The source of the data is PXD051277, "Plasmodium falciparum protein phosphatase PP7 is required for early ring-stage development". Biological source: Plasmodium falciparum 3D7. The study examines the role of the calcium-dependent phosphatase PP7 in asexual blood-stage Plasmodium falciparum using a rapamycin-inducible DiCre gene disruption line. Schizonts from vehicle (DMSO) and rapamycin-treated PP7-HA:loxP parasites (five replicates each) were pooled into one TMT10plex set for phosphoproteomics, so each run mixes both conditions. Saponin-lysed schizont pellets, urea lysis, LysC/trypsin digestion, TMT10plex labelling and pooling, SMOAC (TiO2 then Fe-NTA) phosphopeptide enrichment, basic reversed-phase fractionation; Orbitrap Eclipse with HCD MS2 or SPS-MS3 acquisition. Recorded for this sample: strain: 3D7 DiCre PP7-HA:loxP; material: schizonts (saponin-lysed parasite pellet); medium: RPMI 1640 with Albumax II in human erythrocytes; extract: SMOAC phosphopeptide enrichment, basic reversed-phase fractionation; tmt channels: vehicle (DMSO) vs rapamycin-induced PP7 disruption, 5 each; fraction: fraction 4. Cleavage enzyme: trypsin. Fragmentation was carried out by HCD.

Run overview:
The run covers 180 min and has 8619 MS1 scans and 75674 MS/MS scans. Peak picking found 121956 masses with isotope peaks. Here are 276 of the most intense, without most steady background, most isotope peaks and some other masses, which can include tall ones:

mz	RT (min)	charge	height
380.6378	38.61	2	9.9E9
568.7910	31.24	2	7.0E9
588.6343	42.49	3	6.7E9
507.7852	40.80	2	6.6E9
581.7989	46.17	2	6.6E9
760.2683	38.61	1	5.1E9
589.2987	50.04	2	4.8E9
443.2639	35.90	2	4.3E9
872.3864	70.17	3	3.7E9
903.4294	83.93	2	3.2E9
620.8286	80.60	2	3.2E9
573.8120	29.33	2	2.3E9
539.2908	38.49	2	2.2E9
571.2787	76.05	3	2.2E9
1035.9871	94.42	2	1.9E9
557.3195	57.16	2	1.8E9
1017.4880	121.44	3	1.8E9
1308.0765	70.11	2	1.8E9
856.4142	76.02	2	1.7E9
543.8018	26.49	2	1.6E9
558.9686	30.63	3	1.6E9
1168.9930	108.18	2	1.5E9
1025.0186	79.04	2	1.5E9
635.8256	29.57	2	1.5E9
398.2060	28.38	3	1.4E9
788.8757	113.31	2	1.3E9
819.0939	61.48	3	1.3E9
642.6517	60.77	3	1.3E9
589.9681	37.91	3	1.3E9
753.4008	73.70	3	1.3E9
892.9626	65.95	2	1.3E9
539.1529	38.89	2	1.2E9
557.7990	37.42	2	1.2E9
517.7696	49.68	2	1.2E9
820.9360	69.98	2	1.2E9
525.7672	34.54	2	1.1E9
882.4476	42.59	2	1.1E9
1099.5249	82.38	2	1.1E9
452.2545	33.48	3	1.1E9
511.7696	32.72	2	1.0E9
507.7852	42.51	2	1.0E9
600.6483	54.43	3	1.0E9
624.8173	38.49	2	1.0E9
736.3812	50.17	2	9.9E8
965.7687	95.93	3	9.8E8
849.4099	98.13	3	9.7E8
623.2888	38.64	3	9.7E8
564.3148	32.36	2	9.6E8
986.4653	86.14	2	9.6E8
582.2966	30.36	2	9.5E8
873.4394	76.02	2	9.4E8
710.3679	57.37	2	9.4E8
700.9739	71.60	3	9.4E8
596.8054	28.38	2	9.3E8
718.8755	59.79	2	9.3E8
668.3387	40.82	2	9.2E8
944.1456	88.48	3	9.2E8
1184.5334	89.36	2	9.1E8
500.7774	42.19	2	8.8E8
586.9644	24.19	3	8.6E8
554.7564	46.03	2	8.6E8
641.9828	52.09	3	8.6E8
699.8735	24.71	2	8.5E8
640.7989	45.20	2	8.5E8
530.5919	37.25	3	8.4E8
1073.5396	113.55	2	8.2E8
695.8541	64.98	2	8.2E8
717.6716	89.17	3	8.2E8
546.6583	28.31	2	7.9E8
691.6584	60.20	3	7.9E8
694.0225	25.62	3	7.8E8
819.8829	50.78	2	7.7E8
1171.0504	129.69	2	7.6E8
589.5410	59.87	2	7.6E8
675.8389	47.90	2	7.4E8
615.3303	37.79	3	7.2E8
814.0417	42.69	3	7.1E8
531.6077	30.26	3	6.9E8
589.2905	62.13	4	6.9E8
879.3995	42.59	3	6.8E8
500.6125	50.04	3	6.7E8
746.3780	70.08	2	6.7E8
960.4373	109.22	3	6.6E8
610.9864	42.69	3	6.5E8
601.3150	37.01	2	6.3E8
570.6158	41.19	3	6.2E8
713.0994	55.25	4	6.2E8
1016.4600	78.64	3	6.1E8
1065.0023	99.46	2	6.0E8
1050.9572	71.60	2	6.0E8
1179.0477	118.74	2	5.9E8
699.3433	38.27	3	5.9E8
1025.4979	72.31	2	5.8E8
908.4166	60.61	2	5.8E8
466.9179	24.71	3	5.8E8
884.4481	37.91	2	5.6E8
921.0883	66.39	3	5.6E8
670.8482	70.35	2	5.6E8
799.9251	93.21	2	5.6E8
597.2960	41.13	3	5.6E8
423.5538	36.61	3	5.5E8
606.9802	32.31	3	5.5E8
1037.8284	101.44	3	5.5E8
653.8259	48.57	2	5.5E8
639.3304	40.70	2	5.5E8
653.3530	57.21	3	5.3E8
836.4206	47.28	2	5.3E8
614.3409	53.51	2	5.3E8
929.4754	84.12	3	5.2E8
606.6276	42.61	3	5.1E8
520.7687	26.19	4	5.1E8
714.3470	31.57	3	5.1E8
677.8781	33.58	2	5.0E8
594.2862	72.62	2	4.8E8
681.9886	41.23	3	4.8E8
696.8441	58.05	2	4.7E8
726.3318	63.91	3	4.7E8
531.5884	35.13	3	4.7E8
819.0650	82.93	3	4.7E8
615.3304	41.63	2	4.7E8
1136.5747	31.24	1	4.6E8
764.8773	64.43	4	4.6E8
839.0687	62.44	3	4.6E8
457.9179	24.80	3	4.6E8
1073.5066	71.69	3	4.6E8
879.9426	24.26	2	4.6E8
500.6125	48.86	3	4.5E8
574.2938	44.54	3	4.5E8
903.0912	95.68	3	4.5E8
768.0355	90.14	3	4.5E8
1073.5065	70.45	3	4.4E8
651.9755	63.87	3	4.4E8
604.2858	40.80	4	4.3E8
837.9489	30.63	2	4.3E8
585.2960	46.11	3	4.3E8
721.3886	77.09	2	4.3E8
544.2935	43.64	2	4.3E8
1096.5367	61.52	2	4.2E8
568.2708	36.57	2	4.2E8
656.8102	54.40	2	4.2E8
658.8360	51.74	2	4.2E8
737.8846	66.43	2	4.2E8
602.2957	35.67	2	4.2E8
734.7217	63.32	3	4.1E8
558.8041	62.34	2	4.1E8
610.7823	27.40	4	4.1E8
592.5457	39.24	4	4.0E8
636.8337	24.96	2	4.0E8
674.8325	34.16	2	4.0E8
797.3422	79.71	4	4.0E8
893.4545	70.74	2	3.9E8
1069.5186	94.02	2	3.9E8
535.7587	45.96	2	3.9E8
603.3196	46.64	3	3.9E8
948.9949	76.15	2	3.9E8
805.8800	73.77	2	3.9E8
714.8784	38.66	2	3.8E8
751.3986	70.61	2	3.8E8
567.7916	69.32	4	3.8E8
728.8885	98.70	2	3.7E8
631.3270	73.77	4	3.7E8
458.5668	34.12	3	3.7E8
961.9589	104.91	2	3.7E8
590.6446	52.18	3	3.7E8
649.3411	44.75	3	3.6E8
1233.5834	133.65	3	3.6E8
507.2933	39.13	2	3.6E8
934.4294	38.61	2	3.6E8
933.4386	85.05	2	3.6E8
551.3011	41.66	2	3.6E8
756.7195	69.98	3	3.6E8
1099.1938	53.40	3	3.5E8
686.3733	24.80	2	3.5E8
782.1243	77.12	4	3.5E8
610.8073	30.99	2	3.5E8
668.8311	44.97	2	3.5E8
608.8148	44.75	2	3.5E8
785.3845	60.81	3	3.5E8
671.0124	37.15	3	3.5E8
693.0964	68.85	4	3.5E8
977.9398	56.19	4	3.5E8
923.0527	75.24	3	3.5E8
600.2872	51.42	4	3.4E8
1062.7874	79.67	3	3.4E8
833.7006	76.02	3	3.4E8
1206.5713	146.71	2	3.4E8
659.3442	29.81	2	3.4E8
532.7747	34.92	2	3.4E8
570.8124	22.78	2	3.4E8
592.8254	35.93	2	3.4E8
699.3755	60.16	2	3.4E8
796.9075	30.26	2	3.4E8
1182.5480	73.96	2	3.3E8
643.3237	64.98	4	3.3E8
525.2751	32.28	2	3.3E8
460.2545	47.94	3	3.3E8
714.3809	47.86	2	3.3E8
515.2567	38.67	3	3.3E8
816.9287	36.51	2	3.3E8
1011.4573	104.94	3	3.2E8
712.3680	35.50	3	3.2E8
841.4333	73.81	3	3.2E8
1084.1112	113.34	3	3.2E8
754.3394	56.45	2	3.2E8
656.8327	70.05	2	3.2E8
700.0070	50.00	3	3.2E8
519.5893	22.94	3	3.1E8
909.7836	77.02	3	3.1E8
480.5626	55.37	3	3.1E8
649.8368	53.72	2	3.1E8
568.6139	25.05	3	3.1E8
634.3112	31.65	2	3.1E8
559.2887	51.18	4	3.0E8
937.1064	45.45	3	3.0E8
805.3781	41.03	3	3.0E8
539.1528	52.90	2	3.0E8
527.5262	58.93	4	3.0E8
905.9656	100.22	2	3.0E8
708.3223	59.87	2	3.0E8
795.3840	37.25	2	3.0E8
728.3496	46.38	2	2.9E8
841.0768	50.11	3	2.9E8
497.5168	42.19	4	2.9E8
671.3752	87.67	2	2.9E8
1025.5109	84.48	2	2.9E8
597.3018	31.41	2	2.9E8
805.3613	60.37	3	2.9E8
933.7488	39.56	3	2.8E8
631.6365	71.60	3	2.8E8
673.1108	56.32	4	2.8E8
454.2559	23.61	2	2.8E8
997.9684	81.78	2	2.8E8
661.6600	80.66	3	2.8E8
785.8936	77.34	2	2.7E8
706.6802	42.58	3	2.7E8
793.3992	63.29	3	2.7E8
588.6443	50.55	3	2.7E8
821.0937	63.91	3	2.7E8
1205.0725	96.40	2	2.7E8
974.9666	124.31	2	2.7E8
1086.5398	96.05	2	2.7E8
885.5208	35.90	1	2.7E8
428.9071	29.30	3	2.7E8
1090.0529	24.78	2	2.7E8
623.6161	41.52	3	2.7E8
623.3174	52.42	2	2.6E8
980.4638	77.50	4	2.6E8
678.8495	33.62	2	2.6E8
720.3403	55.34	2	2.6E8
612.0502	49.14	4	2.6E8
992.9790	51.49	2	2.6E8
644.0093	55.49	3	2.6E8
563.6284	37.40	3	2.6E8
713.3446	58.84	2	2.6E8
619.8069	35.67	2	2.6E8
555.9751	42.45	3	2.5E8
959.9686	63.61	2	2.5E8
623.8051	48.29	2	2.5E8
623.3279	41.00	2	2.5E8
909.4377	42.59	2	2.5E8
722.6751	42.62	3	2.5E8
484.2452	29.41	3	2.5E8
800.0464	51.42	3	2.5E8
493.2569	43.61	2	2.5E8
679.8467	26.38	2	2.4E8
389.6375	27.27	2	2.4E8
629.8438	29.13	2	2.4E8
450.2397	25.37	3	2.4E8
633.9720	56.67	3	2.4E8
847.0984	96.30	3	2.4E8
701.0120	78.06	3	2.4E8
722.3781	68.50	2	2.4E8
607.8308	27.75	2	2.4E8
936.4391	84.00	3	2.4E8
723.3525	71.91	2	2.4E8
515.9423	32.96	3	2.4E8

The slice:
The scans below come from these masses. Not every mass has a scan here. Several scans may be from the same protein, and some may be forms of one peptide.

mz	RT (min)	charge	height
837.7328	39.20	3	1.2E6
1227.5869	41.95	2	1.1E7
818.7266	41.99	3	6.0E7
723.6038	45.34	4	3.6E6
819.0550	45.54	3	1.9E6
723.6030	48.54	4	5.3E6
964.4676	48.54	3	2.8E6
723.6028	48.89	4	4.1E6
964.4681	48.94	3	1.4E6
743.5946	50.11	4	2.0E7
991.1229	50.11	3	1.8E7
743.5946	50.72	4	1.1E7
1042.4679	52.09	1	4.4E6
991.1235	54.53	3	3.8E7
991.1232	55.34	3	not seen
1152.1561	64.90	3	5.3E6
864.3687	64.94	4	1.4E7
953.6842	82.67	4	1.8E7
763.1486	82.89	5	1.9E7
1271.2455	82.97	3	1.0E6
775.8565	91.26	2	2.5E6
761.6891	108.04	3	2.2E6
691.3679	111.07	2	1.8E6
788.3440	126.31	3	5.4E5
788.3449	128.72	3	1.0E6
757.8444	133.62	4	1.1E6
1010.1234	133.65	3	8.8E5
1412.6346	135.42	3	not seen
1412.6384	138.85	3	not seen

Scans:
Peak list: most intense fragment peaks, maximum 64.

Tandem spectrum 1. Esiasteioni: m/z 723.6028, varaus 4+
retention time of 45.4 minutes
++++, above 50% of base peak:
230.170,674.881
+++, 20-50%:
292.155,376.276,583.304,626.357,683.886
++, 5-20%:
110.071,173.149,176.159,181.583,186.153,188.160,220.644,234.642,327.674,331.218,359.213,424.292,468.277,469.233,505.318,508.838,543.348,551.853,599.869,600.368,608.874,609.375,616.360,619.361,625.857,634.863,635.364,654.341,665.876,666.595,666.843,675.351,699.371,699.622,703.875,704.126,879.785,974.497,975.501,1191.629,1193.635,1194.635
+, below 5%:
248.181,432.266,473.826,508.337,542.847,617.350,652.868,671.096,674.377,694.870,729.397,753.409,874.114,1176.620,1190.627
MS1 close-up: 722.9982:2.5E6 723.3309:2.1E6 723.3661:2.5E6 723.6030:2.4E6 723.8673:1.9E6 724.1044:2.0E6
Matched peaks: H immonium = 110.071, cleaved tag = 230.170, b2 2+ = 234.642, b3 2+ = 292.155, b4 2+ = 327.674, b1 = 331.218, y1 = 376.276, y3 2+ = 424.292, b2 = 468.277, b7-H3PO4 2+ = 469.233, y4 2+ = 473.826, y5-H3PO4 2+ = 508.337, y6-H3PO4 2+ = 551.853, b3 = 583.304, y7-H3PO4 2+ = 608.874, y7-H3PO4 2+ M+1 = 609.375, b4 = 654.341, b5 = 753.409
Rank 1: (+229.16)-THDAVS(+79.97)DNNNSINSS(+79.97)VNK(+229.16)K(+229.16), 75%; or (+229.16)-THDAVS(+79.97)DNNNSINS(+79.97)SVNK(+229.16)K(+229.16), 15%; or (+229.16)-THDAVSDNNNS(+79.97)INSS(+79.97)VNK(+229.16)K(+229.16), 5%
The fragments leave the site open.
Source protein: phosphatidate phosphatase (PF3D7_0303200, O77317)

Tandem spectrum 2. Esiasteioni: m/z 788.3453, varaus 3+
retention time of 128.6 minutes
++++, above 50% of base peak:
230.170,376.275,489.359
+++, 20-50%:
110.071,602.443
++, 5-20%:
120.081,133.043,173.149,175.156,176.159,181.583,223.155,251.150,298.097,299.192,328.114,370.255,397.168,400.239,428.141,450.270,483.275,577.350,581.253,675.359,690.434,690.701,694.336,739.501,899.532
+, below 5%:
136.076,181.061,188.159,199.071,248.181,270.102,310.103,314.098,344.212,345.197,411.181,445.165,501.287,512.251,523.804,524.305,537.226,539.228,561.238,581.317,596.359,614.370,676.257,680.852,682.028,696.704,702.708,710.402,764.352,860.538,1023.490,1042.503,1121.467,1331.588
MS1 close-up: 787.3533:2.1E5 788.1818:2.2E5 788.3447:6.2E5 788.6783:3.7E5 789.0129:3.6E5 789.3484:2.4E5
Matched peaks: H immonium = 110.071, F immonium = 120.081, C(cam) immonium = 133.043, int. HI-CO = 223.155, cleaved tag = 230.170, int. HI = 251.150, int. C(+57.02)H-CO = 270.102, int. C(+57.02)H = 298.097, y4 2+ = 370.255, y1 = 376.275, b1 = 397.168, b2-H3PO4 = 400.239, int. C(+57.02)HI = 411.181, int. FC(+57.02)H = 445.165, y5 2+ = 450.270, y2 = 489.359, y6 2+ = 523.804, y6 2+ M+1 = 524.305, b3-H3PO4 = 581.253, y7 2+ = 581.317, y3 = 602.443, b4-H3PO4 = 694.336, y4 = 739.501, y5 = 899.532
Rank 1: (+229.16)-S(+79.97)TT(+79.97)LNT(+79.97)DDFC(+57.02)HIIK(+229.16), 90%
Source protein: Clathrin adaptor domain-containing protein, putative (PF3D7_1246300, Q8I4W9)

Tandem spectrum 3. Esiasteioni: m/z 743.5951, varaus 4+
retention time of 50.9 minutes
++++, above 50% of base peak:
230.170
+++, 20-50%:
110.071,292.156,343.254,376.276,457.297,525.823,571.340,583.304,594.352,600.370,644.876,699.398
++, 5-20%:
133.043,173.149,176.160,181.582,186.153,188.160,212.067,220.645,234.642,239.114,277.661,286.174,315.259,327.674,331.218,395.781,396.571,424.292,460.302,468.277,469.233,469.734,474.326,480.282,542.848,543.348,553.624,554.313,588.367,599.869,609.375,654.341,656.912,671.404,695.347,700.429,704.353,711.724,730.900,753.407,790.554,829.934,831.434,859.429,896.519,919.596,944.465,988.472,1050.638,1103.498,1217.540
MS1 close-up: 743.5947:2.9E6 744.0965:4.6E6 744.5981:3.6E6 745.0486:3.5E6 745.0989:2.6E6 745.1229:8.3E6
Matched peaks: H immonium = 110.071, cleaved tag = 230.170, b2 2+ = 234.642, b3 2+ = 292.156, b4 2+ = 327.674, b1 = 331.218, y1 = 376.276, y3 2+ = 424.292, b2 = 468.277, b7-H3PO4 2+ = 469.233, b7-H3PO4 2+ M+1 = 469.734, b3 = 583.304, b4 = 654.341, b5 = 753.407
Rank 1: (+229.16)-THDAVS(+79.97)DNNNS(+79.97)INS(+79.97)SVNK(+229.16)K(+229.16), 30%; or (+229.16)-THDAVS(+79.97)DNNNSINS(+79.97)S(+79.97)VNK(+229.16)K(+229.16), 25%; or (+229.16)-THDAVS(+79.97)DNNNS(+79.97)INSS(+79.97)VNK(+229.16)K(+229.16), 25%
The fragments leave the site open.
Source protein: phosphatidate phosphatase (PF3D7_0303200, O77317), if the peptide is right

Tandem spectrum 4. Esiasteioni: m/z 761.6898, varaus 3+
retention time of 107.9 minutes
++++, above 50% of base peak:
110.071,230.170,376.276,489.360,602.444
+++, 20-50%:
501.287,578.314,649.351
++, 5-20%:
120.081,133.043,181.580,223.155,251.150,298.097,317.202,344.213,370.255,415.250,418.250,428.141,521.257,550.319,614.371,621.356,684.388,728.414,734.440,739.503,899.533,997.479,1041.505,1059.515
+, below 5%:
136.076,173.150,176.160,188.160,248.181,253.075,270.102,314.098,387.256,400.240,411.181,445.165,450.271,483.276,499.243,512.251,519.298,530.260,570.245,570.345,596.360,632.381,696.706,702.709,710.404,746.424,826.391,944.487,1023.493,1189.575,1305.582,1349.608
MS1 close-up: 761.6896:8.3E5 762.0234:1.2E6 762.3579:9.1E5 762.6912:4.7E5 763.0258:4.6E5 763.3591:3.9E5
Against scan 2, the neutral mass is about 79.97 Da lighter. Shared peaks include scan 2's y1, y2, y3, y4, y4 2+, y5 and y5 2+. Shifted by that mass: that scan's b1 to 317.202.
Matched peaks: H immonium = 110.071, F immonium = 120.081, C(cam) immonium = 133.043, int. HI-CO = 223.155, cleaved tag = 230.170, int. HI = 251.150, int. C(+57.02)H-CO = 270.102, int. C(+57.02)H = 298.097, b1 = 317.202, y4 2+ = 370.255, y1 = 376.276, b2-H2O = 400.240, int. C(+57.02)HI = 411.181, b2 = 418.250, int. FC(+57.02)H = 445.165, y5 2+ = 450.271, y2 = 489.360, b3-H3PO4 = 501.287, y3 = 602.444, b4-H3PO4 = 614.371, b5-H3PO4 = 728.414, y4 = 739.503, b5 = 826.391, y5 = 899.533
Rank 1: (+229.16)-STT(+79.97)LNT(+79.97)DDFC(+57.02)HIIK(+229.16), 95%
Source protein: Clathrin adaptor domain-containing protein, putative (PF3D7_1246300, Q8I4W9)

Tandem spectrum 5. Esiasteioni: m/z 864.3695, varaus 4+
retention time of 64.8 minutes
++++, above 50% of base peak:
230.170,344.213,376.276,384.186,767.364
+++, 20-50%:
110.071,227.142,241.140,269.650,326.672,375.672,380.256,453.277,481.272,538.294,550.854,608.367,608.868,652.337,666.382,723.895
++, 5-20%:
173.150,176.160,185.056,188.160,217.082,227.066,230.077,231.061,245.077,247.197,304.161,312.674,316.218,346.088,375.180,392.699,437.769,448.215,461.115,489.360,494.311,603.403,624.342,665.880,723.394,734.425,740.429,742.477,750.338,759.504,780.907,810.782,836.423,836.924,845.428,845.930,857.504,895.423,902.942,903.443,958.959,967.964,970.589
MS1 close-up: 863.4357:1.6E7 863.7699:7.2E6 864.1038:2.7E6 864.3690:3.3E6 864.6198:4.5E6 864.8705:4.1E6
Matched peaks: H immonium = 110.071, int. DE-CO = 217.082, int. DE-H2O = 227.066, int. ND = 230.077, cleaved tag = 230.170, int. DD = 231.061, b2 2+ = 241.140, int. DE = 245.077, b3 2+ = 269.650, a1 = 316.218, b4 2+ = 326.672, b1 = 344.213, int. DDD = 346.088, b5-H2O 2+ = 375.180, b5-NH3 2+ = 375.672, y1 = 376.276, y4 2+ = 380.256, b5 2+ = 384.186, y5 2+ = 437.769, b6 2+ = 448.215, a2 = 453.277, int. DDDD = 461.115, b2 = 481.272, y2 = 489.360, y6 2+ = 494.311, b3 = 538.294, y7 2+ = 550.854, y3 = 603.403, y8 2+ = 608.367, y8 2+ M+1 = 608.868, a4 = 624.342, b4 = 652.337, y9 2+ = 665.880, y9 2+ M+1 = 666.382, y10 2+ = 723.394, y10 2+ M+1 = 723.895, y4-NH3 = 742.477, b5-NH3 = 750.338, y4 = 759.504, b5 = 767.364, y11 2+ = 780.907, y12-H2O 2+ = 836.423, y12-H2O 2+ M+1 = 836.924, y12 2+ = 845.428, y12 2+ M+1 = 845.930, y5-NH3 = 857.504, b6 = 895.423, y13 2+ = 902.942, y13 2+ M+1 = 903.443, y14-NH3 2+ = 958.959, y6-NH3 = 970.589
Rank 1: (+229.16)-NHGNDQDS(+79.97)DNDEDEDDDDIIDRNIK(+229.16), 99%
Source protein: phosphatidate phosphatase (PF3D7_0303200, O77317)

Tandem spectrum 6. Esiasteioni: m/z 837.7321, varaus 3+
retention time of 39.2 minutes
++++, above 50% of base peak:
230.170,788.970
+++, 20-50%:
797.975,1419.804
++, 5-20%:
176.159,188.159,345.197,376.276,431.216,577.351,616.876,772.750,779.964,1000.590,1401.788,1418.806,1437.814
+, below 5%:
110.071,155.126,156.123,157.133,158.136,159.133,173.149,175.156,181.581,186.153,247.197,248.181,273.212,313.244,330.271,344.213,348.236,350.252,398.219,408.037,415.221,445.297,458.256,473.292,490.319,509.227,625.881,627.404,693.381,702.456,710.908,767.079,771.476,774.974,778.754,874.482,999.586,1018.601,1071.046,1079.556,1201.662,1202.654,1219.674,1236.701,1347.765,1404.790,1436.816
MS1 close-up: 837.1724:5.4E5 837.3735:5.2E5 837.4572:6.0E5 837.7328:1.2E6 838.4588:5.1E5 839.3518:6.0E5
Matched peaks: cleaved tag = 230.170, b1 = 344.213, y1 = 376.276, y2-H3PO4 = 445.297, b2 = 458.256
Rank 1: (+229.16)-NNNNSNNSENK(+229.16)S(+79.97)LS(+79.97)K(+229.16), 10%; or (+229.16)-NNNNS(+79.97)NNSENK(+229.16)SLS(+79.97)K(+229.16), 10%; or (+229.16)-NNNNSNNS(+79.97)ENK(+229.16)SLS(+79.97)K(+229.16), 5%
The fragments leave the site open.
Source protein: Clathrin adaptor domain-containing protein, putative (PF3D7_1246300, Q8I4W9), if the peptide is right

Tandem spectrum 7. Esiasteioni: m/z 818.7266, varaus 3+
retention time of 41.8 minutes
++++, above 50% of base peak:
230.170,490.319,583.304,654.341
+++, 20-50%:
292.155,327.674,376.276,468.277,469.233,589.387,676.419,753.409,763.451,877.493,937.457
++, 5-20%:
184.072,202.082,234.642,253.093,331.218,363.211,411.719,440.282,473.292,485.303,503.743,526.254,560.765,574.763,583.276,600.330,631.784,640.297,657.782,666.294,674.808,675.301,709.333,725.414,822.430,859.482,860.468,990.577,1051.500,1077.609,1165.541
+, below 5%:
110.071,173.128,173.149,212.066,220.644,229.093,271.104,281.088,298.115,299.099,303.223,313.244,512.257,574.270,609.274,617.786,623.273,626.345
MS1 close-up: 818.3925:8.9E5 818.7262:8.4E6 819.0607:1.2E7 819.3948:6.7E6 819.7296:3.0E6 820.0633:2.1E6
Matched peaks: H immonium = 110.071, int. NS-H2O = 184.072, int. NS = 202.082, int. NN = 229.093, cleaved tag = 230.170, b2 2+ = 234.642, int. HD = 253.093, b3 2+ = 292.155, a1 = 303.223, b4 2+ = 327.674, b1 = 331.218, y1 = 376.276, b6-H3PO4 2+ = 411.719, a2 = 440.282, b2 = 468.277, b7-H3PO4 2+ = 469.233, y2-NH3 = 473.292, y2 = 490.319, b8-H3PO4 2+ = 526.254, b9-H3PO4 2+ = 583.276, b3 = 583.304, y3 = 589.387, a4 = 626.345, b10-H3PO4 2+ = 640.297, b4 = 654.341, y4 = 676.419, a5 = 725.414, b5 = 753.409, y5 = 763.451, b6-H3PO4 = 822.430, y6-H2O = 859.482, y6-NH3 = 860.468, y6 = 877.493, b7-H3PO4 = 937.457, y7 = 990.577, b8-H3PO4 = 1051.500, y8 = 1077.609, b9-H3PO4 = 1165.541
Rank 1: (+229.16)-THDAVS(+79.97)DNNNSINSSVNK(+229.16), 99%
Source protein: phosphatidate phosphatase (PF3D7_0303200, O77317)

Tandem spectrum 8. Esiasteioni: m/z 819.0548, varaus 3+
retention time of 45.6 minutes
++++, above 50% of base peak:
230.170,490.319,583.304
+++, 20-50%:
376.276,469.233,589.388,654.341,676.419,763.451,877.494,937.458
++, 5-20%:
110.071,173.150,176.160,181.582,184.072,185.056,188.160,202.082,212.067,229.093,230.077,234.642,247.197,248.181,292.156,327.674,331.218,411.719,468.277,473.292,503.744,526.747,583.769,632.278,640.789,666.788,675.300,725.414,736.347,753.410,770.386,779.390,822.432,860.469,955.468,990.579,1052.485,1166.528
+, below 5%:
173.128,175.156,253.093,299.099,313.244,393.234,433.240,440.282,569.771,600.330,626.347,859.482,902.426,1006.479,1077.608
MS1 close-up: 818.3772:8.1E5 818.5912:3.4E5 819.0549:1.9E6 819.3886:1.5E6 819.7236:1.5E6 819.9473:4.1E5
Matched peaks: H immonium = 110.071, int. NS-H2O = 184.072, int. NS = 202.082, int. NN = 229.093, int. N(+0.98)N = 230.077, cleaved tag = 230.170, b2 2+ = 234.642, int. HD = 253.093, b3 2+ = 292.156, b4 2+ = 327.674, b1 = 331.218, y1 = 376.276, b6-H2O 2+ = 411.719, a2 = 440.282, b2 = 468.277, b7-H2O 2+ = 469.233, y2-NH3 = 473.292, y2 = 490.319, b8-H2O 2+ = 526.747, b3 = 583.304, b9-H2O 2+ = 583.769, y3 = 589.388, a4 = 626.347, b10-H2O 2+ = 640.789, b4 = 654.341, y4 = 676.419, a5 = 725.414, b5 = 753.410, y5 = 763.451, b6-H2O = 822.432, y6-H2O = 859.482, y6-NH3 = 860.469, y6 = 877.494, b7-H2O = 937.458, b7 = 955.468, y7 = 990.579, b8-H2O = 1052.485, b9-H2O = 1166.528
Rank 1: (+229.16)-THDAVSDN(+0.98)NNS(+79.97)INSSVNK(+229.16), 40%; or (+229.16)-THDAVS(+79.97)DNNNSINSSVNK(+229.16) as its M+1 isotope, 20%; or (+229.16)-THDAVSDNN(+0.98)NS(+79.97)INSSVNK(+229.16), 15%; or (+229.16)-THDAVSDNNN(+0.98)S(+79.97)INSSVNK(+229.16), 15%
Source protein: phosphatidate phosphatase (PF3D7_0303200, O77317)

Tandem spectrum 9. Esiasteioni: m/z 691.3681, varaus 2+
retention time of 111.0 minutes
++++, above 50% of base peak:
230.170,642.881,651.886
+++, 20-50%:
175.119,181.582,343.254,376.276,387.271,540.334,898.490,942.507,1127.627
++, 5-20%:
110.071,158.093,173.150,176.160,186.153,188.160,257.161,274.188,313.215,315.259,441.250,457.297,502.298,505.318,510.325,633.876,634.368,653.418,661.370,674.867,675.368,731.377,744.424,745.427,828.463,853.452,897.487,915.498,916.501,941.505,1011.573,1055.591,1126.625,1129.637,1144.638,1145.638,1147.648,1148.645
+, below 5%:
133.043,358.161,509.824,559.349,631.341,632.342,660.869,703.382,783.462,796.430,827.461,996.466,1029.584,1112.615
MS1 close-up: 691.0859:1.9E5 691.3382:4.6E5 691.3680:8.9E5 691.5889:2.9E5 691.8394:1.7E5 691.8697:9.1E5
Matched peaks: y1-NH3 = 158.093, y1 = 175.119, cleaved tag = 230.170, y2-NH3 = 257.161, y2 = 274.188, a1 = 315.259, b1 = 343.254, int. IED = 358.161, y3 = 387.271, b2 = 457.297, y4 = 502.298, b3-H3PO4 = 540.334, y5 = 631.341, b4-H3PO4 = 653.418, y6 = 744.424, y7-H3PO4 = 827.461, b6-H3PO4 = 897.487, y8-H3PO4 = 941.505
Rank 1: (+229.16)-INT(+79.97)IEDIVR, 99%
Source protein: NAD(+) kinase (PF3D7_0913300, Q8I319)

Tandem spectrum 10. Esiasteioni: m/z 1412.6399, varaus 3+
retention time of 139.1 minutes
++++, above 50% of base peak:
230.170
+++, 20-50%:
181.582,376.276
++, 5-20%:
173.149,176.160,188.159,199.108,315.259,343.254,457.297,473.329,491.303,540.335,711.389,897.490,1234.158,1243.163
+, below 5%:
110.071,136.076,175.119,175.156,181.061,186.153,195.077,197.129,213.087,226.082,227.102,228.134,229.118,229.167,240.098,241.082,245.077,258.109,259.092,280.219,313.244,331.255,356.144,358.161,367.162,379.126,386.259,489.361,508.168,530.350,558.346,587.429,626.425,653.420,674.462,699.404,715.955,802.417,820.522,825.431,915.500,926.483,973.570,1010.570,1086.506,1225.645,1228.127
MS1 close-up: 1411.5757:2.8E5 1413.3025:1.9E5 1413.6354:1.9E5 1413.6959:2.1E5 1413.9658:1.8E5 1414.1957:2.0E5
Matched peaks: Y immonium = 136.076, cleaved tag = 230.170, a1 = 315.259, b1 = 343.254, int. IED = 358.161, y1 = 376.276, b2 = 457.297, y2 = 491.303, a3 = 530.350, b3-H2O = 540.335, b3 = 558.346, b4-H2O = 653.420, b10 2+ = 699.404, y4 = 711.389, y5 = 825.431, b6-H2O = 897.490, b6 = 915.500, y6 = 926.483, b7-H2O = 1010.570, y7 = 1086.506
Rank 1: (+229.16)-INTIEDIVRNNS(+79.97)LS(+79.97)YNGLEDEEQNC(+57.02)TNGYDK(+229.16), 30%; or (+229.16)-INTIEDIVRNNSLS(+79.97)Y(+79.97)NGLEDEEQNC(+57.02)TNGYDK(+229.16), 25%; or (+229.16)-INTIEDIVRNNS(+79.97)LSY(+79.97)NGLEDEEQNC(+57.02)TNGYDK(+229.16), 15%; or (+229.16)-INT(+79.97)IEDIVRNNSLS(+79.97)YNGLEDEEQNC(+57.02)TNGYDK(+229.16), 10%
The fragments leave the site open.
Source protein: NAD(+) kinase (PF3D7_0913300, Q8I319), if the peptide is right

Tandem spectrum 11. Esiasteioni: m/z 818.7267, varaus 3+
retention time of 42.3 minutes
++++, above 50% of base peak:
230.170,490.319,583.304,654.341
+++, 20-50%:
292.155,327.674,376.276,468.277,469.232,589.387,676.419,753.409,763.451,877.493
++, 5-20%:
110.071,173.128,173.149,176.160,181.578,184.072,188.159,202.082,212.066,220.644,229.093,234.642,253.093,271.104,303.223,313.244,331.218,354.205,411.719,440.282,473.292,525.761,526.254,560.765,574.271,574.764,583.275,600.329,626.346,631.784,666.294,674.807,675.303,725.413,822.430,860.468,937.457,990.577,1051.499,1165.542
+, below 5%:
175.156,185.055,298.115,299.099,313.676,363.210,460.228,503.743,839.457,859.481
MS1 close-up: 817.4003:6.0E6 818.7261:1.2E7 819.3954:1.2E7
The same precursor as scan 7. Recurring here: that scan's b5, y1, y2, y3, y4, y5, y6 and y7.
Matched peaks: H immonium = 110.071, int. NS-H2O = 184.072, int. NS = 202.082, int. NN = 229.093, cleaved tag = 230.170, b2 2+ = 234.642, int. HD = 253.093, b3 2+ = 292.155, a1 = 303.223, b4 2+ = 327.674, b1 = 331.218, y1 = 376.276, b6-H3PO4 2+ = 411.719, a2 = 440.282, b2 = 468.277, b7-H3PO4 2+ = 469.232, y2-NH3 = 473.292, y2 = 490.319, b8-H3PO4 2+ = 526.254, b9-H3PO4 2+ = 583.275, b3 = 583.304, y3 = 589.387, a4 = 626.346, b4 = 654.341, y4 = 676.419, a5 = 725.413, b5 = 753.409, y5 = 763.451, b6-H3PO4 = 822.430, y6-H2O = 859.481, y6-NH3 = 860.468, y6 = 877.493, b7-H3PO4 = 937.457, y7 = 990.577, b8-H3PO4 = 1051.499, b9-H3PO4 = 1165.542
Rank 1: (+229.16)-THDAVS(+79.97)DNNNSINSSVNK(+229.16), 99%
Source protein: phosphatidate phosphatase (PF3D7_0303200, O77317)

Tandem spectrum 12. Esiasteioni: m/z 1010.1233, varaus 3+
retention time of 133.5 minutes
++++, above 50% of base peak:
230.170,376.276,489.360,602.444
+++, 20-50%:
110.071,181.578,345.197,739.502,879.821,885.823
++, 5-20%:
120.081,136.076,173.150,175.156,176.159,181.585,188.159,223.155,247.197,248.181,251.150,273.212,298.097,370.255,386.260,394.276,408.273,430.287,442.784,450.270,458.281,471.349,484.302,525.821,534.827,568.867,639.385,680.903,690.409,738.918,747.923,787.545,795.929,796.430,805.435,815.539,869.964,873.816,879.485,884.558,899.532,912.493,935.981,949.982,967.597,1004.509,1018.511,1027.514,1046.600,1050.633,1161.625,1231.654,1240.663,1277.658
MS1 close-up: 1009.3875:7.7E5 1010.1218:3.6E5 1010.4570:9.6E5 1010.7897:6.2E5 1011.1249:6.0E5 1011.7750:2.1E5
Against scan 2, this peptide measures about 665.33 Da heavier. Recurring here: scan 2's y1, y2, y3, y4, y4 2+, y5 and y5 2+.
Matched peaks: H immonium = 110.071, F immonium = 120.081, int. HI-CO = 223.155, cleaved tag = 230.170, int. HI = 251.150, int. C(+57.02)H = 298.097, b1 = 345.197, y4 2+ = 370.255, y1 = 376.276, b3 2+ = 408.273, a2 = 430.287, b4-H3PO4 2+ = 442.784, y5 2+ = 450.270, b2 = 458.281, y2-H2O = 471.349, y2 = 489.360, y3 = 602.444, y4 = 739.502, a3 = 787.545, b3 = 815.539, b4-H3PO4 = 884.558, y5 = 899.532, y6 = 1046.600, y7 = 1161.625
Rank 1: (+229.16)-DLK(+229.16)S(+79.97)T(+79.97)T(+79.97)LNT(+79.97)DDFC(+57.02)HIIK(+229.16), 98%
Source protein: Clathrin adaptor domain-containing protein, putative (PF3D7_1246300, Q8I4W9)

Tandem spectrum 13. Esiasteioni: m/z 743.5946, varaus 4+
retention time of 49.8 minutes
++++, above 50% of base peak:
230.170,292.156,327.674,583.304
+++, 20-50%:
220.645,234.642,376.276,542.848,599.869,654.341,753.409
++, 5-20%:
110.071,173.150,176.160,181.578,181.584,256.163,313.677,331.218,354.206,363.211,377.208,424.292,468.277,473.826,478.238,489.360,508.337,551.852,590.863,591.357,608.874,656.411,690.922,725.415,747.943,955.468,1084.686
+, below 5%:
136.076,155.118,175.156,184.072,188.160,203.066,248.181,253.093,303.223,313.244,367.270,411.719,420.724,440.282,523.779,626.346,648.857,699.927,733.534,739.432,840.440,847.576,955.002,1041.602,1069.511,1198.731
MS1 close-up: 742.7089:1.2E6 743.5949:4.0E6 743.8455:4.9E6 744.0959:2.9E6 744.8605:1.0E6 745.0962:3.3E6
Against scan 11, this peptide measures about 517.19 Da heavier. Recurring here: scan 11's b2, b2 2+, b3, b3 2+, b4, b4 2+, b5 and y1.
Matched peaks: H immonium = 110.071, int. SD = 203.066, cleaved tag = 230.170, b2 2+ = 234.642, int. HD = 253.093, b3 2+ = 292.156, a1 = 303.223, b4 2+ = 327.674, b1 = 331.218, y2 2+ = 367.270, y1 = 376.276, b5 2+ = 377.208, b6-H2O 2+ = 411.719, b6 2+ = 420.724, y3 2+ = 424.292, a2 = 440.282, b2 = 468.277, y4 2+ = 473.826, b7 2+ = 478.238, y5-H3PO4 2+ = 508.337, b3 = 583.304, a4 = 626.346, y7-H3PO4 2+ = 648.857, b4 = 654.341, a5 = 725.415, y2 = 733.534, b5 = 753.409, b6 = 840.440, y3 = 847.576, b7 = 955.468, b8 = 1069.511
Rank 1: (+229.16)-THDAVSDNNNS(+79.97)INS(+79.97)S(+79.97)VNK(+229.16)K(+229.16), 90%
Source protein: phosphatidate phosphatase (PF3D7_0303200, O77317)

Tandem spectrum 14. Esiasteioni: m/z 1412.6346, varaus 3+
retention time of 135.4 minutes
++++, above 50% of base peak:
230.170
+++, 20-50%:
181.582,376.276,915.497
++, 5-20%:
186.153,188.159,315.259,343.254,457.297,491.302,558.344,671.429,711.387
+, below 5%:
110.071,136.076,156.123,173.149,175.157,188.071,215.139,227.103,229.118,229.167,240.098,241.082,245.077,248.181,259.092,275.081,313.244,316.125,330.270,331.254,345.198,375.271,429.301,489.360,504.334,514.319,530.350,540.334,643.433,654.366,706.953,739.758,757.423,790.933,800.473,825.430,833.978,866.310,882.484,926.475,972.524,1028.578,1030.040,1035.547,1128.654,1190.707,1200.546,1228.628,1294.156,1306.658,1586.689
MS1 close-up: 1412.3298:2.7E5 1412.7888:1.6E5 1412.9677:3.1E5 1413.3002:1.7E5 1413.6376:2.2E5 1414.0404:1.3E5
Matched peaks: Y immonium = 136.076, int. TI = 215.139, int. DI = 229.118, cleaved tag = 230.170, int. EE-H2O = 241.082, int. ED = 245.077, int. EE = 259.092, int. NC(+57.02) = 275.081, a1 = 315.259, b1 = 343.254, y1 = 376.276, a2 = 429.301, b2 = 457.297, y2 = 491.302, a3 = 530.350, b3-H2O = 540.334, b3 = 558.344, a4 = 643.433, y3 = 654.366, b4 = 671.429, y4 = 711.387, b12-H3PO4 2+ = 790.933, b5 = 800.473, y5 = 825.430, b6 = 915.497, y6 = 926.475, b7 = 1028.578, y8 = 1200.546, y11 = 1586.689
Rank 1: (+229.16)-INTIEDIVRNNS(+79.97)LS(+79.97)YNGLEDEEQNC(+57.02)TNGYDK(+229.16), 55%; or (+229.16)-INTIEDIVRNNS(+79.97)LSY(+79.97)NGLEDEEQNC(+57.02)TNGYDK(+229.16), 40%
The fragments leave the site open.
Source protein: NAD(+) kinase (PF3D7_0913300, Q8I319)

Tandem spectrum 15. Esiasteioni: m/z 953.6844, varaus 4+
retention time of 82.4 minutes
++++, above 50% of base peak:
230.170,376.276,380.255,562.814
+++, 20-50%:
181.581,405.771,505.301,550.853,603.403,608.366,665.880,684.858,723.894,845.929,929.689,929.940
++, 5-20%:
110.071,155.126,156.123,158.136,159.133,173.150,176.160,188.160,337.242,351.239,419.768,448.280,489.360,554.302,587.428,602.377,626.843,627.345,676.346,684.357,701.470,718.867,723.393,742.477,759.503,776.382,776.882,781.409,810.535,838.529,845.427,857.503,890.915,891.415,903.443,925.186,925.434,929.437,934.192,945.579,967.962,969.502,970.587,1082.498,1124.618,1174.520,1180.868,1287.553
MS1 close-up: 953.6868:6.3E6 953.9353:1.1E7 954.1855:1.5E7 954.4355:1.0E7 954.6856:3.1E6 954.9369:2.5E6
Relative to scan 5, the neutral mass is about 357.26 Da heavier. The peaks in common include that scan's y3, y4, y4 2+, y7 2+, y8 2+, y9 2+, y10 2+ and y12 2+. Shifted by that mass, divided by the ion's charge: scan 5's b1 to 701.470 (b2 here), b2 to 838.529 (b3 here), b2 2+ to 419.768 (b3 2+ here), b3 2+ to 448.280 (b4 2+ here), b4 2+ to 505.301 (b5 2+ here).
Matched peaks: H immonium = 110.071, cleaved tag = 230.170, b2 2+ = 351.239, y1 = 376.276, y4 2+ = 380.255, b3 2+ = 419.768, b4 2+ = 448.280, y2 = 489.360, b5 2+ = 505.301, y7 2+ = 550.853, b6-NH3 2+ = 554.302, b6 2+ = 562.814, b1 = 587.428, y3 = 603.403, y8 2+ = 608.366, b7 2+ = 626.843, b7 2+ M+1 = 627.345, y9 2+ = 665.880, b8 2+ = 684.357, b8 2+ M+1 = 684.858, b2 = 701.470, b9-H3PO4 2+ = 718.867, y10 2+ = 723.393, y10 2+ M+1 = 723.894, y4-NH3 = 742.477, y4 = 759.503, b10-H3PO4 2+ = 776.382, b10-H3PO4 2+ M+1 = 776.882, a3 = 810.535, b3 = 838.529, y12 2+ = 845.427, y12 2+ M+1 = 845.929, y5-NH3 = 857.503, b12-H3PO4 2+ = 890.915, b12-H3PO4 2+ M+1 = 891.415, y6-NH3 = 970.587, b6 = 1124.618
Rank 1: (+229.16)-K(+229.16)NHGNDQDS(+79.97)DNDEDEDDDDIIDRNIK(+229.16), 99%
Source protein: phosphatidate phosphatase (PF3D7_0303200, O77317)

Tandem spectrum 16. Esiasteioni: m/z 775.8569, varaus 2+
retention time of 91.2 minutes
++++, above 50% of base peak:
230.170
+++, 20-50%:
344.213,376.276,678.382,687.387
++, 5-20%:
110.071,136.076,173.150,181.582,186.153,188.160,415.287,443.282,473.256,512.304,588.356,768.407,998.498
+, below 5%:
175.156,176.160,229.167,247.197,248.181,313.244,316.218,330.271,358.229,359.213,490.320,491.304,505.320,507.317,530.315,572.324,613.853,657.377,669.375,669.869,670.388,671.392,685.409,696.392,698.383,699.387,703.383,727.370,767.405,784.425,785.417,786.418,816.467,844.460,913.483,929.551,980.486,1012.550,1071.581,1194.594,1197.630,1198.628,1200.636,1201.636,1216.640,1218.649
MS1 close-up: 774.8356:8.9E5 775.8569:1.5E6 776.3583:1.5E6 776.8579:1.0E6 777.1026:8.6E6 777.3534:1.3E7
Matched peaks: cleaved tag = 230.170, a1 = 316.218, b1 = 344.213, y1 = 376.276, a2 = 415.287, b2 = 443.282, y2 = 491.304, b3-H3PO4 = 512.304, y3 = 588.356, y4-H3PO4 = 657.377, b4-H3PO4 = 698.383
Rank 1: (+229.16)-NVS(+79.97)WS(+79.97)PDK(+229.16), 95%
Source protein: NAD(+) kinase (PF3D7_0913300, Q8I319)

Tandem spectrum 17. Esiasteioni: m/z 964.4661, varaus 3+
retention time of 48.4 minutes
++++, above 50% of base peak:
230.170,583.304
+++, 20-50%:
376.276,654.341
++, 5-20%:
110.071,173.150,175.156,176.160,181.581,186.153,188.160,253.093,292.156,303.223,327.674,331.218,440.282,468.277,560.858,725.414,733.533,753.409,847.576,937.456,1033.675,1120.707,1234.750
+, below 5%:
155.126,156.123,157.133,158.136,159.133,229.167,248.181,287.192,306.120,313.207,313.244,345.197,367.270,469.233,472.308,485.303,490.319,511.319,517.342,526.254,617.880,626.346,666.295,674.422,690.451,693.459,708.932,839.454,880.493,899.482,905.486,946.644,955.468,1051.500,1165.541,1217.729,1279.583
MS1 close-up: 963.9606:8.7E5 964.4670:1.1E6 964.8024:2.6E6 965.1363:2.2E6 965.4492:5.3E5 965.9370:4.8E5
Against scan 13, this peptide measures about 79.97 Da lighter. The peaks in common include scan 13's b3 2+, b4, b4 2+, b5, y1, y2, y2 2+ and y3.
Matched peaks: H immonium = 110.071, cleaved tag = 230.170, int. HD = 253.093, b3 2+ = 292.156, a1 = 303.223, b4 2+ = 327.674, b1 = 331.218, y2 2+ = 367.270, y1 = 376.276, a2 = 440.282, b2 = 468.277, b7-H3PO4 2+ = 469.233, int. NK(+229.16) = 472.308, y5 2+ = 517.342, b8-H3PO4 2+ = 526.254, y6 2+ = 560.858, b3 = 583.304, y7 2+ = 617.880, a4 = 626.346, b4 = 654.341, y8 2+ = 674.422, y9-H3PO4 2+ = 708.932, a5 = 725.414, y2 = 733.533, b5 = 753.409, y3 = 847.576, b7-H3PO4 = 937.456, y4 = 946.644, y5 = 1033.675, b8-H3PO4 = 1051.500, y6 = 1120.707, b9-H3PO4 = 1165.541, y7-NH3 = 1217.729, y7 = 1234.750, b10-H3PO4 = 1279.583
Rank 1: (+229.16)-THDAVS(+79.97)DNNNS(+79.97)INSSVNK(+229.16)K(+229.16), 99%
Source protein: phosphatidate phosphatase (PF3D7_0303200, O77317)

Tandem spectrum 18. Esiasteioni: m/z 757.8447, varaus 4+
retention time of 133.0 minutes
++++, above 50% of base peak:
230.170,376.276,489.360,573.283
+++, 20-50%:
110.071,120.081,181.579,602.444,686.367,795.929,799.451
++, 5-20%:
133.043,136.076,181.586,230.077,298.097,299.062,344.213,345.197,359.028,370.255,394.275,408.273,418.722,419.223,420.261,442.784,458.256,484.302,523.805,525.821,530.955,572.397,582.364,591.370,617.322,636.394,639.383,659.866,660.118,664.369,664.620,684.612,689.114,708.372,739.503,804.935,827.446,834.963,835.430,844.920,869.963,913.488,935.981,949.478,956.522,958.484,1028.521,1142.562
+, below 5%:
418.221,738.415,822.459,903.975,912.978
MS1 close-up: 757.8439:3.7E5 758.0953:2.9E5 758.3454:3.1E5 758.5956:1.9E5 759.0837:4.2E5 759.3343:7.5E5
Same neutral mass as scan 12, at another charge. The peaks in common include that scan's b1, b3 2+, y1, y2, y3, y4 and y4 2+.
Matched peaks: H immonium = 110.071, F immonium = 120.081, C(cam) immonium = 133.043, cleaved tag = 230.170, int. C(+57.02)H = 298.097, b1 = 345.197, y4 2+ = 370.255, y1 = 376.276, b3 2+ = 408.273, b4-H3PO4 2+ = 442.784, y2 = 489.360, y6 2+ = 523.805, y3 = 602.444, y4 = 739.503
Rank 1: (+229.16)-DLK(+229.16)S(+79.97)T(+79.97)T(+79.97)LNT(+79.97)DDFC(+57.02)HIIK(+229.16), 98%
Source protein: Clathrin adaptor domain-containing protein, putative (PF3D7_1246300, Q8I4W9)

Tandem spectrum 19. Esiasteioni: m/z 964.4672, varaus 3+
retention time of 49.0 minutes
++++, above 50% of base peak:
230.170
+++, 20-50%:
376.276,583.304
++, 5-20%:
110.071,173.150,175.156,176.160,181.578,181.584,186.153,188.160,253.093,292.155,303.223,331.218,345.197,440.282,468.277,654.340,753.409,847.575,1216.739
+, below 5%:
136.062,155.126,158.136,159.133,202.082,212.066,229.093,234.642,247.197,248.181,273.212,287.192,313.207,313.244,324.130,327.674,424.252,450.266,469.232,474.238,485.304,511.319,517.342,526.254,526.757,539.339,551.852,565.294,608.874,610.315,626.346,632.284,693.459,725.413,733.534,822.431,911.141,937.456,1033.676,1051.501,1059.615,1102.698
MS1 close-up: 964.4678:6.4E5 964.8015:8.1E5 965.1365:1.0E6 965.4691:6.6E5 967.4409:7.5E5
The same precursor as scan 17. A modification may sit on another residue here, which would move the fragments between the two sites. Shared peaks include that scan's b4, b4 2+, b5, y1, y2, y3, y5 and y5 2+.
Matched peaks: H immonium = 110.071, int. NS = 202.082, int. NN = 229.093, cleaved tag = 230.170, b2 2+ = 234.642, int. HD = 253.093, b3 2+ = 292.155, a1 = 303.223, int. HDA = 324.130, b4 2+ = 327.674, b1 = 331.218, y1 = 376.276, a2 = 440.282, b2-H2O = 450.266, b2 = 468.277, b7-H3PO4 2+ = 469.232, y5 2+ = 517.342, b8-H3PO4 2+ = 526.254, b8-H3PO4 2+ M+1 = 526.757, y6-H3PO4 2+ = 551.852, b3-H2O = 565.294, b3 = 583.304, y7-H3PO4 2+ = 608.874, a4 = 626.346, b4 = 654.340, a5 = 725.413, y2 = 733.534, b5 = 753.409, b6-H3PO4 = 822.431, y3 = 847.575, b7-H3PO4 = 937.456, y5 = 1033.676, b8-H3PO4 = 1051.501, y6-H3PO4 = 1102.698, y7-H3PO4 = 1216.739
Rank 1: (+229.16)-THDAVS(+79.97)DNNNSINS(+79.97)SVNK(+229.16)K(+229.16), 98%
Source protein: phosphatidate phosphatase (PF3D7_0303200, O77317)

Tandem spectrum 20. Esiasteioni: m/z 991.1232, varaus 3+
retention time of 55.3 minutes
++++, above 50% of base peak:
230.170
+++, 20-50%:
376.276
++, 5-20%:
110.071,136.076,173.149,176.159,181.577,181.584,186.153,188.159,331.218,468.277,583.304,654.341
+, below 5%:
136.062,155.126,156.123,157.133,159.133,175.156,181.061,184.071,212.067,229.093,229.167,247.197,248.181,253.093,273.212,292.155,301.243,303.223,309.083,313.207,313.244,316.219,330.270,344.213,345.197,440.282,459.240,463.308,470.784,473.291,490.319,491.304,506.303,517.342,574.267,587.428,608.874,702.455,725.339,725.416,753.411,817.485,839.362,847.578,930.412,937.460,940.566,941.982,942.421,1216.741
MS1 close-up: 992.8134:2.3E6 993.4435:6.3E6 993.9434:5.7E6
The same neutral mass as scan 13, at another charge, but 6 min later. A modification may sit on another residue here, which would move the fragments between the two sites. Shared peaks include scan 13's b1, b2, b3, b3 2+, b4, b5, y1 and y3.
Matched peaks: H immonium = 110.071, cleaved tag = 230.170, b3 2+ = 292.155, a1 = 303.223, b1 = 331.218, y1 = 376.276, a2 = 440.282, b2 = 468.277, y5 2+ = 517.342, b3 = 583.304, y7-H3PO4 2+ = 608.874, b4 = 654.341, a5 = 725.416, b5 = 753.411, y3 = 847.578, b7-H3PO4 = 937.460, y7-H3PO4 = 1216.741
Rank 1: (+229.16)-THDAVS(+79.97)DNNNS(+79.97)INS(+79.97)SVNK(+229.16)K(+229.16), 75%; or (+229.16)-THDAVS(+79.97)DNNNS(+79.97)INSS(+79.97)VNK(+229.16)K(+229.16), 20%
The fragments leave the site open.
Source protein: phosphatidate phosphatase (PF3D7_0303200, O77317)

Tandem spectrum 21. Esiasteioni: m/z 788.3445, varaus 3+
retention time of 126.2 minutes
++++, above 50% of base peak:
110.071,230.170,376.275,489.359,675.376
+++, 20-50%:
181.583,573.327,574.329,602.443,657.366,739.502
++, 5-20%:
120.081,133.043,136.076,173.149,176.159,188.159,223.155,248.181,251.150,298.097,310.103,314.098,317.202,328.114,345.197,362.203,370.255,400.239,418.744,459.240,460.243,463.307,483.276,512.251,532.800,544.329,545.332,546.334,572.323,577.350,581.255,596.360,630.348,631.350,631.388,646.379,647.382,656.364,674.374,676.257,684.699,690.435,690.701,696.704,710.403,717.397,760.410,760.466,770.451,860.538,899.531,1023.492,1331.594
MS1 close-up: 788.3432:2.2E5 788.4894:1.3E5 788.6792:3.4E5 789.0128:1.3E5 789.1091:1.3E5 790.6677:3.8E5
Same precursor as scan 2, but 2 min earlier. A modification may sit on another residue here, which would move the fragments between the two sites. The peaks in common include scan 2's y1, y2, y3, y4, y4 2+ and y5.
Matched peaks: H immonium = 110.071, F immonium = 120.081, C(cam) immonium = 133.043, cleaved tag = 230.170, b1 = 317.202, y4 2+ = 370.255, y1 = 376.275, b2-H3PO4 = 400.239, y2 = 489.359, b3-H3PO4 = 581.255, y3 = 602.443, y4 = 739.502, y5 = 899.531
Rank 1: (+229.16)-ST(+79.97)T(+79.97)LNT(+79.97)DDFC(+57.02)HIIK(+229.16), 95%
Source protein: Clathrin adaptor domain-containing protein, putative (PF3D7_1246300, Q8I4W9)

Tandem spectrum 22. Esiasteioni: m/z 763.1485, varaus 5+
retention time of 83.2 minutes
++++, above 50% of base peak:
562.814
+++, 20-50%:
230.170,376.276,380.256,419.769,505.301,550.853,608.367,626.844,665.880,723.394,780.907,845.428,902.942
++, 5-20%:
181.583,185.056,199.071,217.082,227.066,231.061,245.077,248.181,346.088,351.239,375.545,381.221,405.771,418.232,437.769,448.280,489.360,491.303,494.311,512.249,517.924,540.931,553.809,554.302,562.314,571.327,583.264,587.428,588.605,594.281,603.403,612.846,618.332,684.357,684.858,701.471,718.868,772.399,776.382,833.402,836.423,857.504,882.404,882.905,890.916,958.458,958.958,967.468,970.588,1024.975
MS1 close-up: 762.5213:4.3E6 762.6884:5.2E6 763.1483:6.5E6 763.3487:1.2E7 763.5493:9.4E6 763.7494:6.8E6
The same neutral mass as scan 15, in a different charge state. The peaks in common include that scan's y2, y3, y4 2+, y7 2+, y8 2+, y9 2+, y10 2+ and y12 2+.
Matched peaks: int. DE-CO = 217.082, int. DE-H2O = 227.066, cleaved tag = 230.170, int. DD = 231.061, int. DE = 245.077, int. DDD = 346.088, b2 2+ = 351.239, b6 3+ = 375.545, y1 = 376.276, y4 2+ = 380.256, b7 3+ = 418.232, b3 2+ = 419.769, y5 2+ = 437.769, b4 2+ = 448.280, y2 = 489.360, y6 2+ = 494.311, b5 2+ = 505.301, y7 2+ = 550.853, b6-H2O 2+ = 553.809, b6-NH3 2+ = 554.302, b6 2+ = 562.814, b1 = 587.428, y3 = 603.403, y8 2+ = 608.367, b7-NH3 2+ = 618.332, b7 2+ = 626.844, y9 2+ = 665.880, b8 2+ = 684.357, b8 2+ M+1 = 684.858, b2 = 701.471, b9-H3PO4 2+ = 718.868, y10 2+ = 723.394, y11-NH3 2+ = 772.399, b10-H3PO4 2+ = 776.382, y11 2+ = 780.907, b11-H3PO4 2+ = 833.402, y12-H2O 2+ = 836.423, y12 2+ = 845.428, y5-NH3 = 857.504, b12-H3PO4 2+ = 890.916, y13 2+ = 902.942, y14-H2O 2+ = 958.458, y14-NH3 2+ = 958.958, y14 2+ = 967.468, y6-NH3 = 970.588, y15 2+ = 1024.975
Rank 1: (+229.16)-K(+229.16)NHGNDQDS(+79.97)DNDEDEDDDDIIDRNIK(+229.16), 99%
Source protein: phosphatidate phosphatase (PF3D7_0303200, O77317)

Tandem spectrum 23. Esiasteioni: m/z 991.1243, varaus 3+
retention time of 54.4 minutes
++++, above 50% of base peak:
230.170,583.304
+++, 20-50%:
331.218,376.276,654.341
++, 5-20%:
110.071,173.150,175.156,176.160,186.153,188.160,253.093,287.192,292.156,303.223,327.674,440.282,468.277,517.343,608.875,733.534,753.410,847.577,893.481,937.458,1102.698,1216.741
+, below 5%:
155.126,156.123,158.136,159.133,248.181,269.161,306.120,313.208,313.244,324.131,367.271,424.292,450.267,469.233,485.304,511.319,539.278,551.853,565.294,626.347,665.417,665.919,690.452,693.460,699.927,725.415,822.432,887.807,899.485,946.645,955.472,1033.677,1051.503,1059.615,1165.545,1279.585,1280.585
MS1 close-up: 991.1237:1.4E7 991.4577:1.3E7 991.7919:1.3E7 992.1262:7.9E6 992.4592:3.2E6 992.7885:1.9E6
Matched peaks: none made
Rank 1: unidentified

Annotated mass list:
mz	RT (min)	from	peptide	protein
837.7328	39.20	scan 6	(+229.16)-NNNNSNNSENK(+229.16)S(+79.97)LS(+79.97)K(+229.16) (only a guess)	Clathrin adaptor domain-containing protein, putative (Q8I4W9), if the peptide is right
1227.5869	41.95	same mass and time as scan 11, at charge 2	(+229.16)-THDAVS(+79.97)DNNNSINSSVNK(+229.16)	phosphatidate phosphatase (O77317)
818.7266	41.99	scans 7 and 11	(+229.16)-THDAVS(+79.97)DNNNSINSSVNK(+229.16)	phosphatidate phosphatase (O77317)
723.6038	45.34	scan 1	(+229.16)-THDAVS(+79.97)DNNNSINSS(+79.97)VNK(+229.16)K(+229.16) (site uncertain)	phosphatidate phosphatase (O77317)
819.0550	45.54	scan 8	(+229.16)-THDAVSDN(+0.98)NNS(+79.97)INSSVNK(+229.16) (modification uncertain)	phosphatidate phosphatase (O77317)
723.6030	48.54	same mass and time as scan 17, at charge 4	(+229.16)-THDAVS(+79.97)DNNNS(+79.97)INSSVNK(+229.16)K(+229.16)	phosphatidate phosphatase (O77317)
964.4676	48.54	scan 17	(+229.16)-THDAVS(+79.97)DNNNS(+79.97)INSSVNK(+229.16)K(+229.16)	phosphatidate phosphatase (O77317)
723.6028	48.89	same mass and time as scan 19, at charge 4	(+229.16)-THDAVS(+79.97)DNNNSINS(+79.97)SVNK(+229.16)K(+229.16)	phosphatidate phosphatase (O77317)
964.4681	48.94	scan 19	(+229.16)-THDAVS(+79.97)DNNNSINS(+79.97)SVNK(+229.16)K(+229.16)	phosphatidate phosphatase (O77317)
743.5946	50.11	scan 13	(+229.16)-THDAVSDNNNS(+79.97)INS(+79.97)S(+79.97)VNK(+229.16)K(+229.16)	phosphatidate phosphatase (O77317)
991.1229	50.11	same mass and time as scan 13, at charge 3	(+229.16)-THDAVSDNNNS(+79.97)INS(+79.97)S(+79.97)VNK(+229.16)K(+229.16)	phosphatidate phosphatase (O77317)
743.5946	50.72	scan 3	(+229.16)-THDAVS(+79.97)DNNNS(+79.97)INS(+79.97)SVNK(+229.16)K(+229.16) (only a guess)	phosphatidate phosphatase (O77317), if the peptide is right
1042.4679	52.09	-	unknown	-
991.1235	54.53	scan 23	unknown	-
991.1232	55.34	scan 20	(+229.16)-THDAVS(+79.97)DNNNS(+79.97)INS(+79.97)SVNK(+229.16)K(+229.16) (site uncertain)	phosphatidate phosphatase (O77317)
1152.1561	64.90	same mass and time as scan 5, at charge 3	(+229.16)-NHGNDQDS(+79.97)DNDEDEDDDDIIDRNIK(+229.16)	phosphatidate phosphatase (O77317)
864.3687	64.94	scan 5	(+229.16)-NHGNDQDS(+79.97)DNDEDEDDDDIIDRNIK(+229.16)	phosphatidate phosphatase (O77317)
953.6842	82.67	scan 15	(+229.16)-K(+229.16)NHGNDQDS(+79.97)DNDEDEDDDDIIDRNIK(+229.16)	phosphatidate phosphatase (O77317)
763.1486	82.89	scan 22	(+229.16)-K(+229.16)NHGNDQDS(+79.97)DNDEDEDDDDIIDRNIK(+229.16)	phosphatidate phosphatase (O77317)
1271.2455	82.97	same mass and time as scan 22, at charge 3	(+229.16)-K(+229.16)NHGNDQDS(+79.97)DNDEDEDDDDIIDRNIK(+229.16)	phosphatidate phosphatase (O77317)
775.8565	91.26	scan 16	(+229.16)-NVS(+79.97)WS(+79.97)PDK(+229.16)	NAD(+) kinase (Q8I319)
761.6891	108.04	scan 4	(+229.16)-STT(+79.97)LNT(+79.97)DDFC(+57.02)HIIK(+229.16)	Clathrin adaptor domain-containing protein, putative (Q8I4W9)
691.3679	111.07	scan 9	(+229.16)-INT(+79.97)IEDIVR	NAD(+) kinase (Q8I319)
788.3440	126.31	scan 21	(+229.16)-ST(+79.97)T(+79.97)LNT(+79.97)DDFC(+57.02)HIIK(+229.16)	Clathrin adaptor domain-containing protein, putative (Q8I4W9)
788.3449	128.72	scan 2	(+229.16)-S(+79.97)TT(+79.97)LNT(+79.97)DDFC(+57.02)HIIK(+229.16)	Clathrin adaptor domain-containing protein, putative (Q8I4W9)
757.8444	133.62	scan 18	(+229.16)-DLK(+229.16)S(+79.97)T(+79.97)T(+79.97)LNT(+79.97)DDFC(+57.02)HIIK(+229.16)	Clathrin adaptor domain-containing protein, putative (Q8I4W9)
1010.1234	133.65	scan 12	(+229.16)-DLK(+229.16)S(+79.97)T(+79.97)T(+79.97)LNT(+79.97)DDFC(+57.02)HIIK(+229.16)	Clathrin adaptor domain-containing protein, putative (Q8I4W9)
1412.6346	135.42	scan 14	(+229.16)-INTIEDIVRNNS(+79.97)LS(+79.97)YNGLEDEEQNC(+57.02)TNGYDK(+229.16) (site uncertain)	NAD(+) kinase (Q8I319)
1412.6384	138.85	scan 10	(+229.16)-INTIEDIVRNNS(+79.97)LS(+79.97)YNGLEDEEQNC(+57.02)TNGYDK(+229.16) (only a guess)	NAD(+) kinase (Q8I319), if the peptide is right

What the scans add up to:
- Scans 1, 5, 7, 8, 11, 13, 15, 17, 19, 20 and 22: 4 peptides of phosphatidate phosphatase (PF3D7_0303200, O77317). These scans cover residues 201-226 and 259-277 of its 1162 residues. Scan 3 may belong here too.
- Scans 2, 4, 12, 18 and 21: 2 peptides of Clathrin adaptor domain-containing protein, putative (PF3D7_1246300, Q8I4W9). These scans cover residues 562-578 of its 888 residues. Scan 6 may belong here too.
- Scans 9, 14 and 16: 3 peptides of NAD(+) kinase (PF3D7_0913300, Q8I319). These scans cover residues 42-49 and 345-375 of its 646 residues. Scan 10 may belong here too.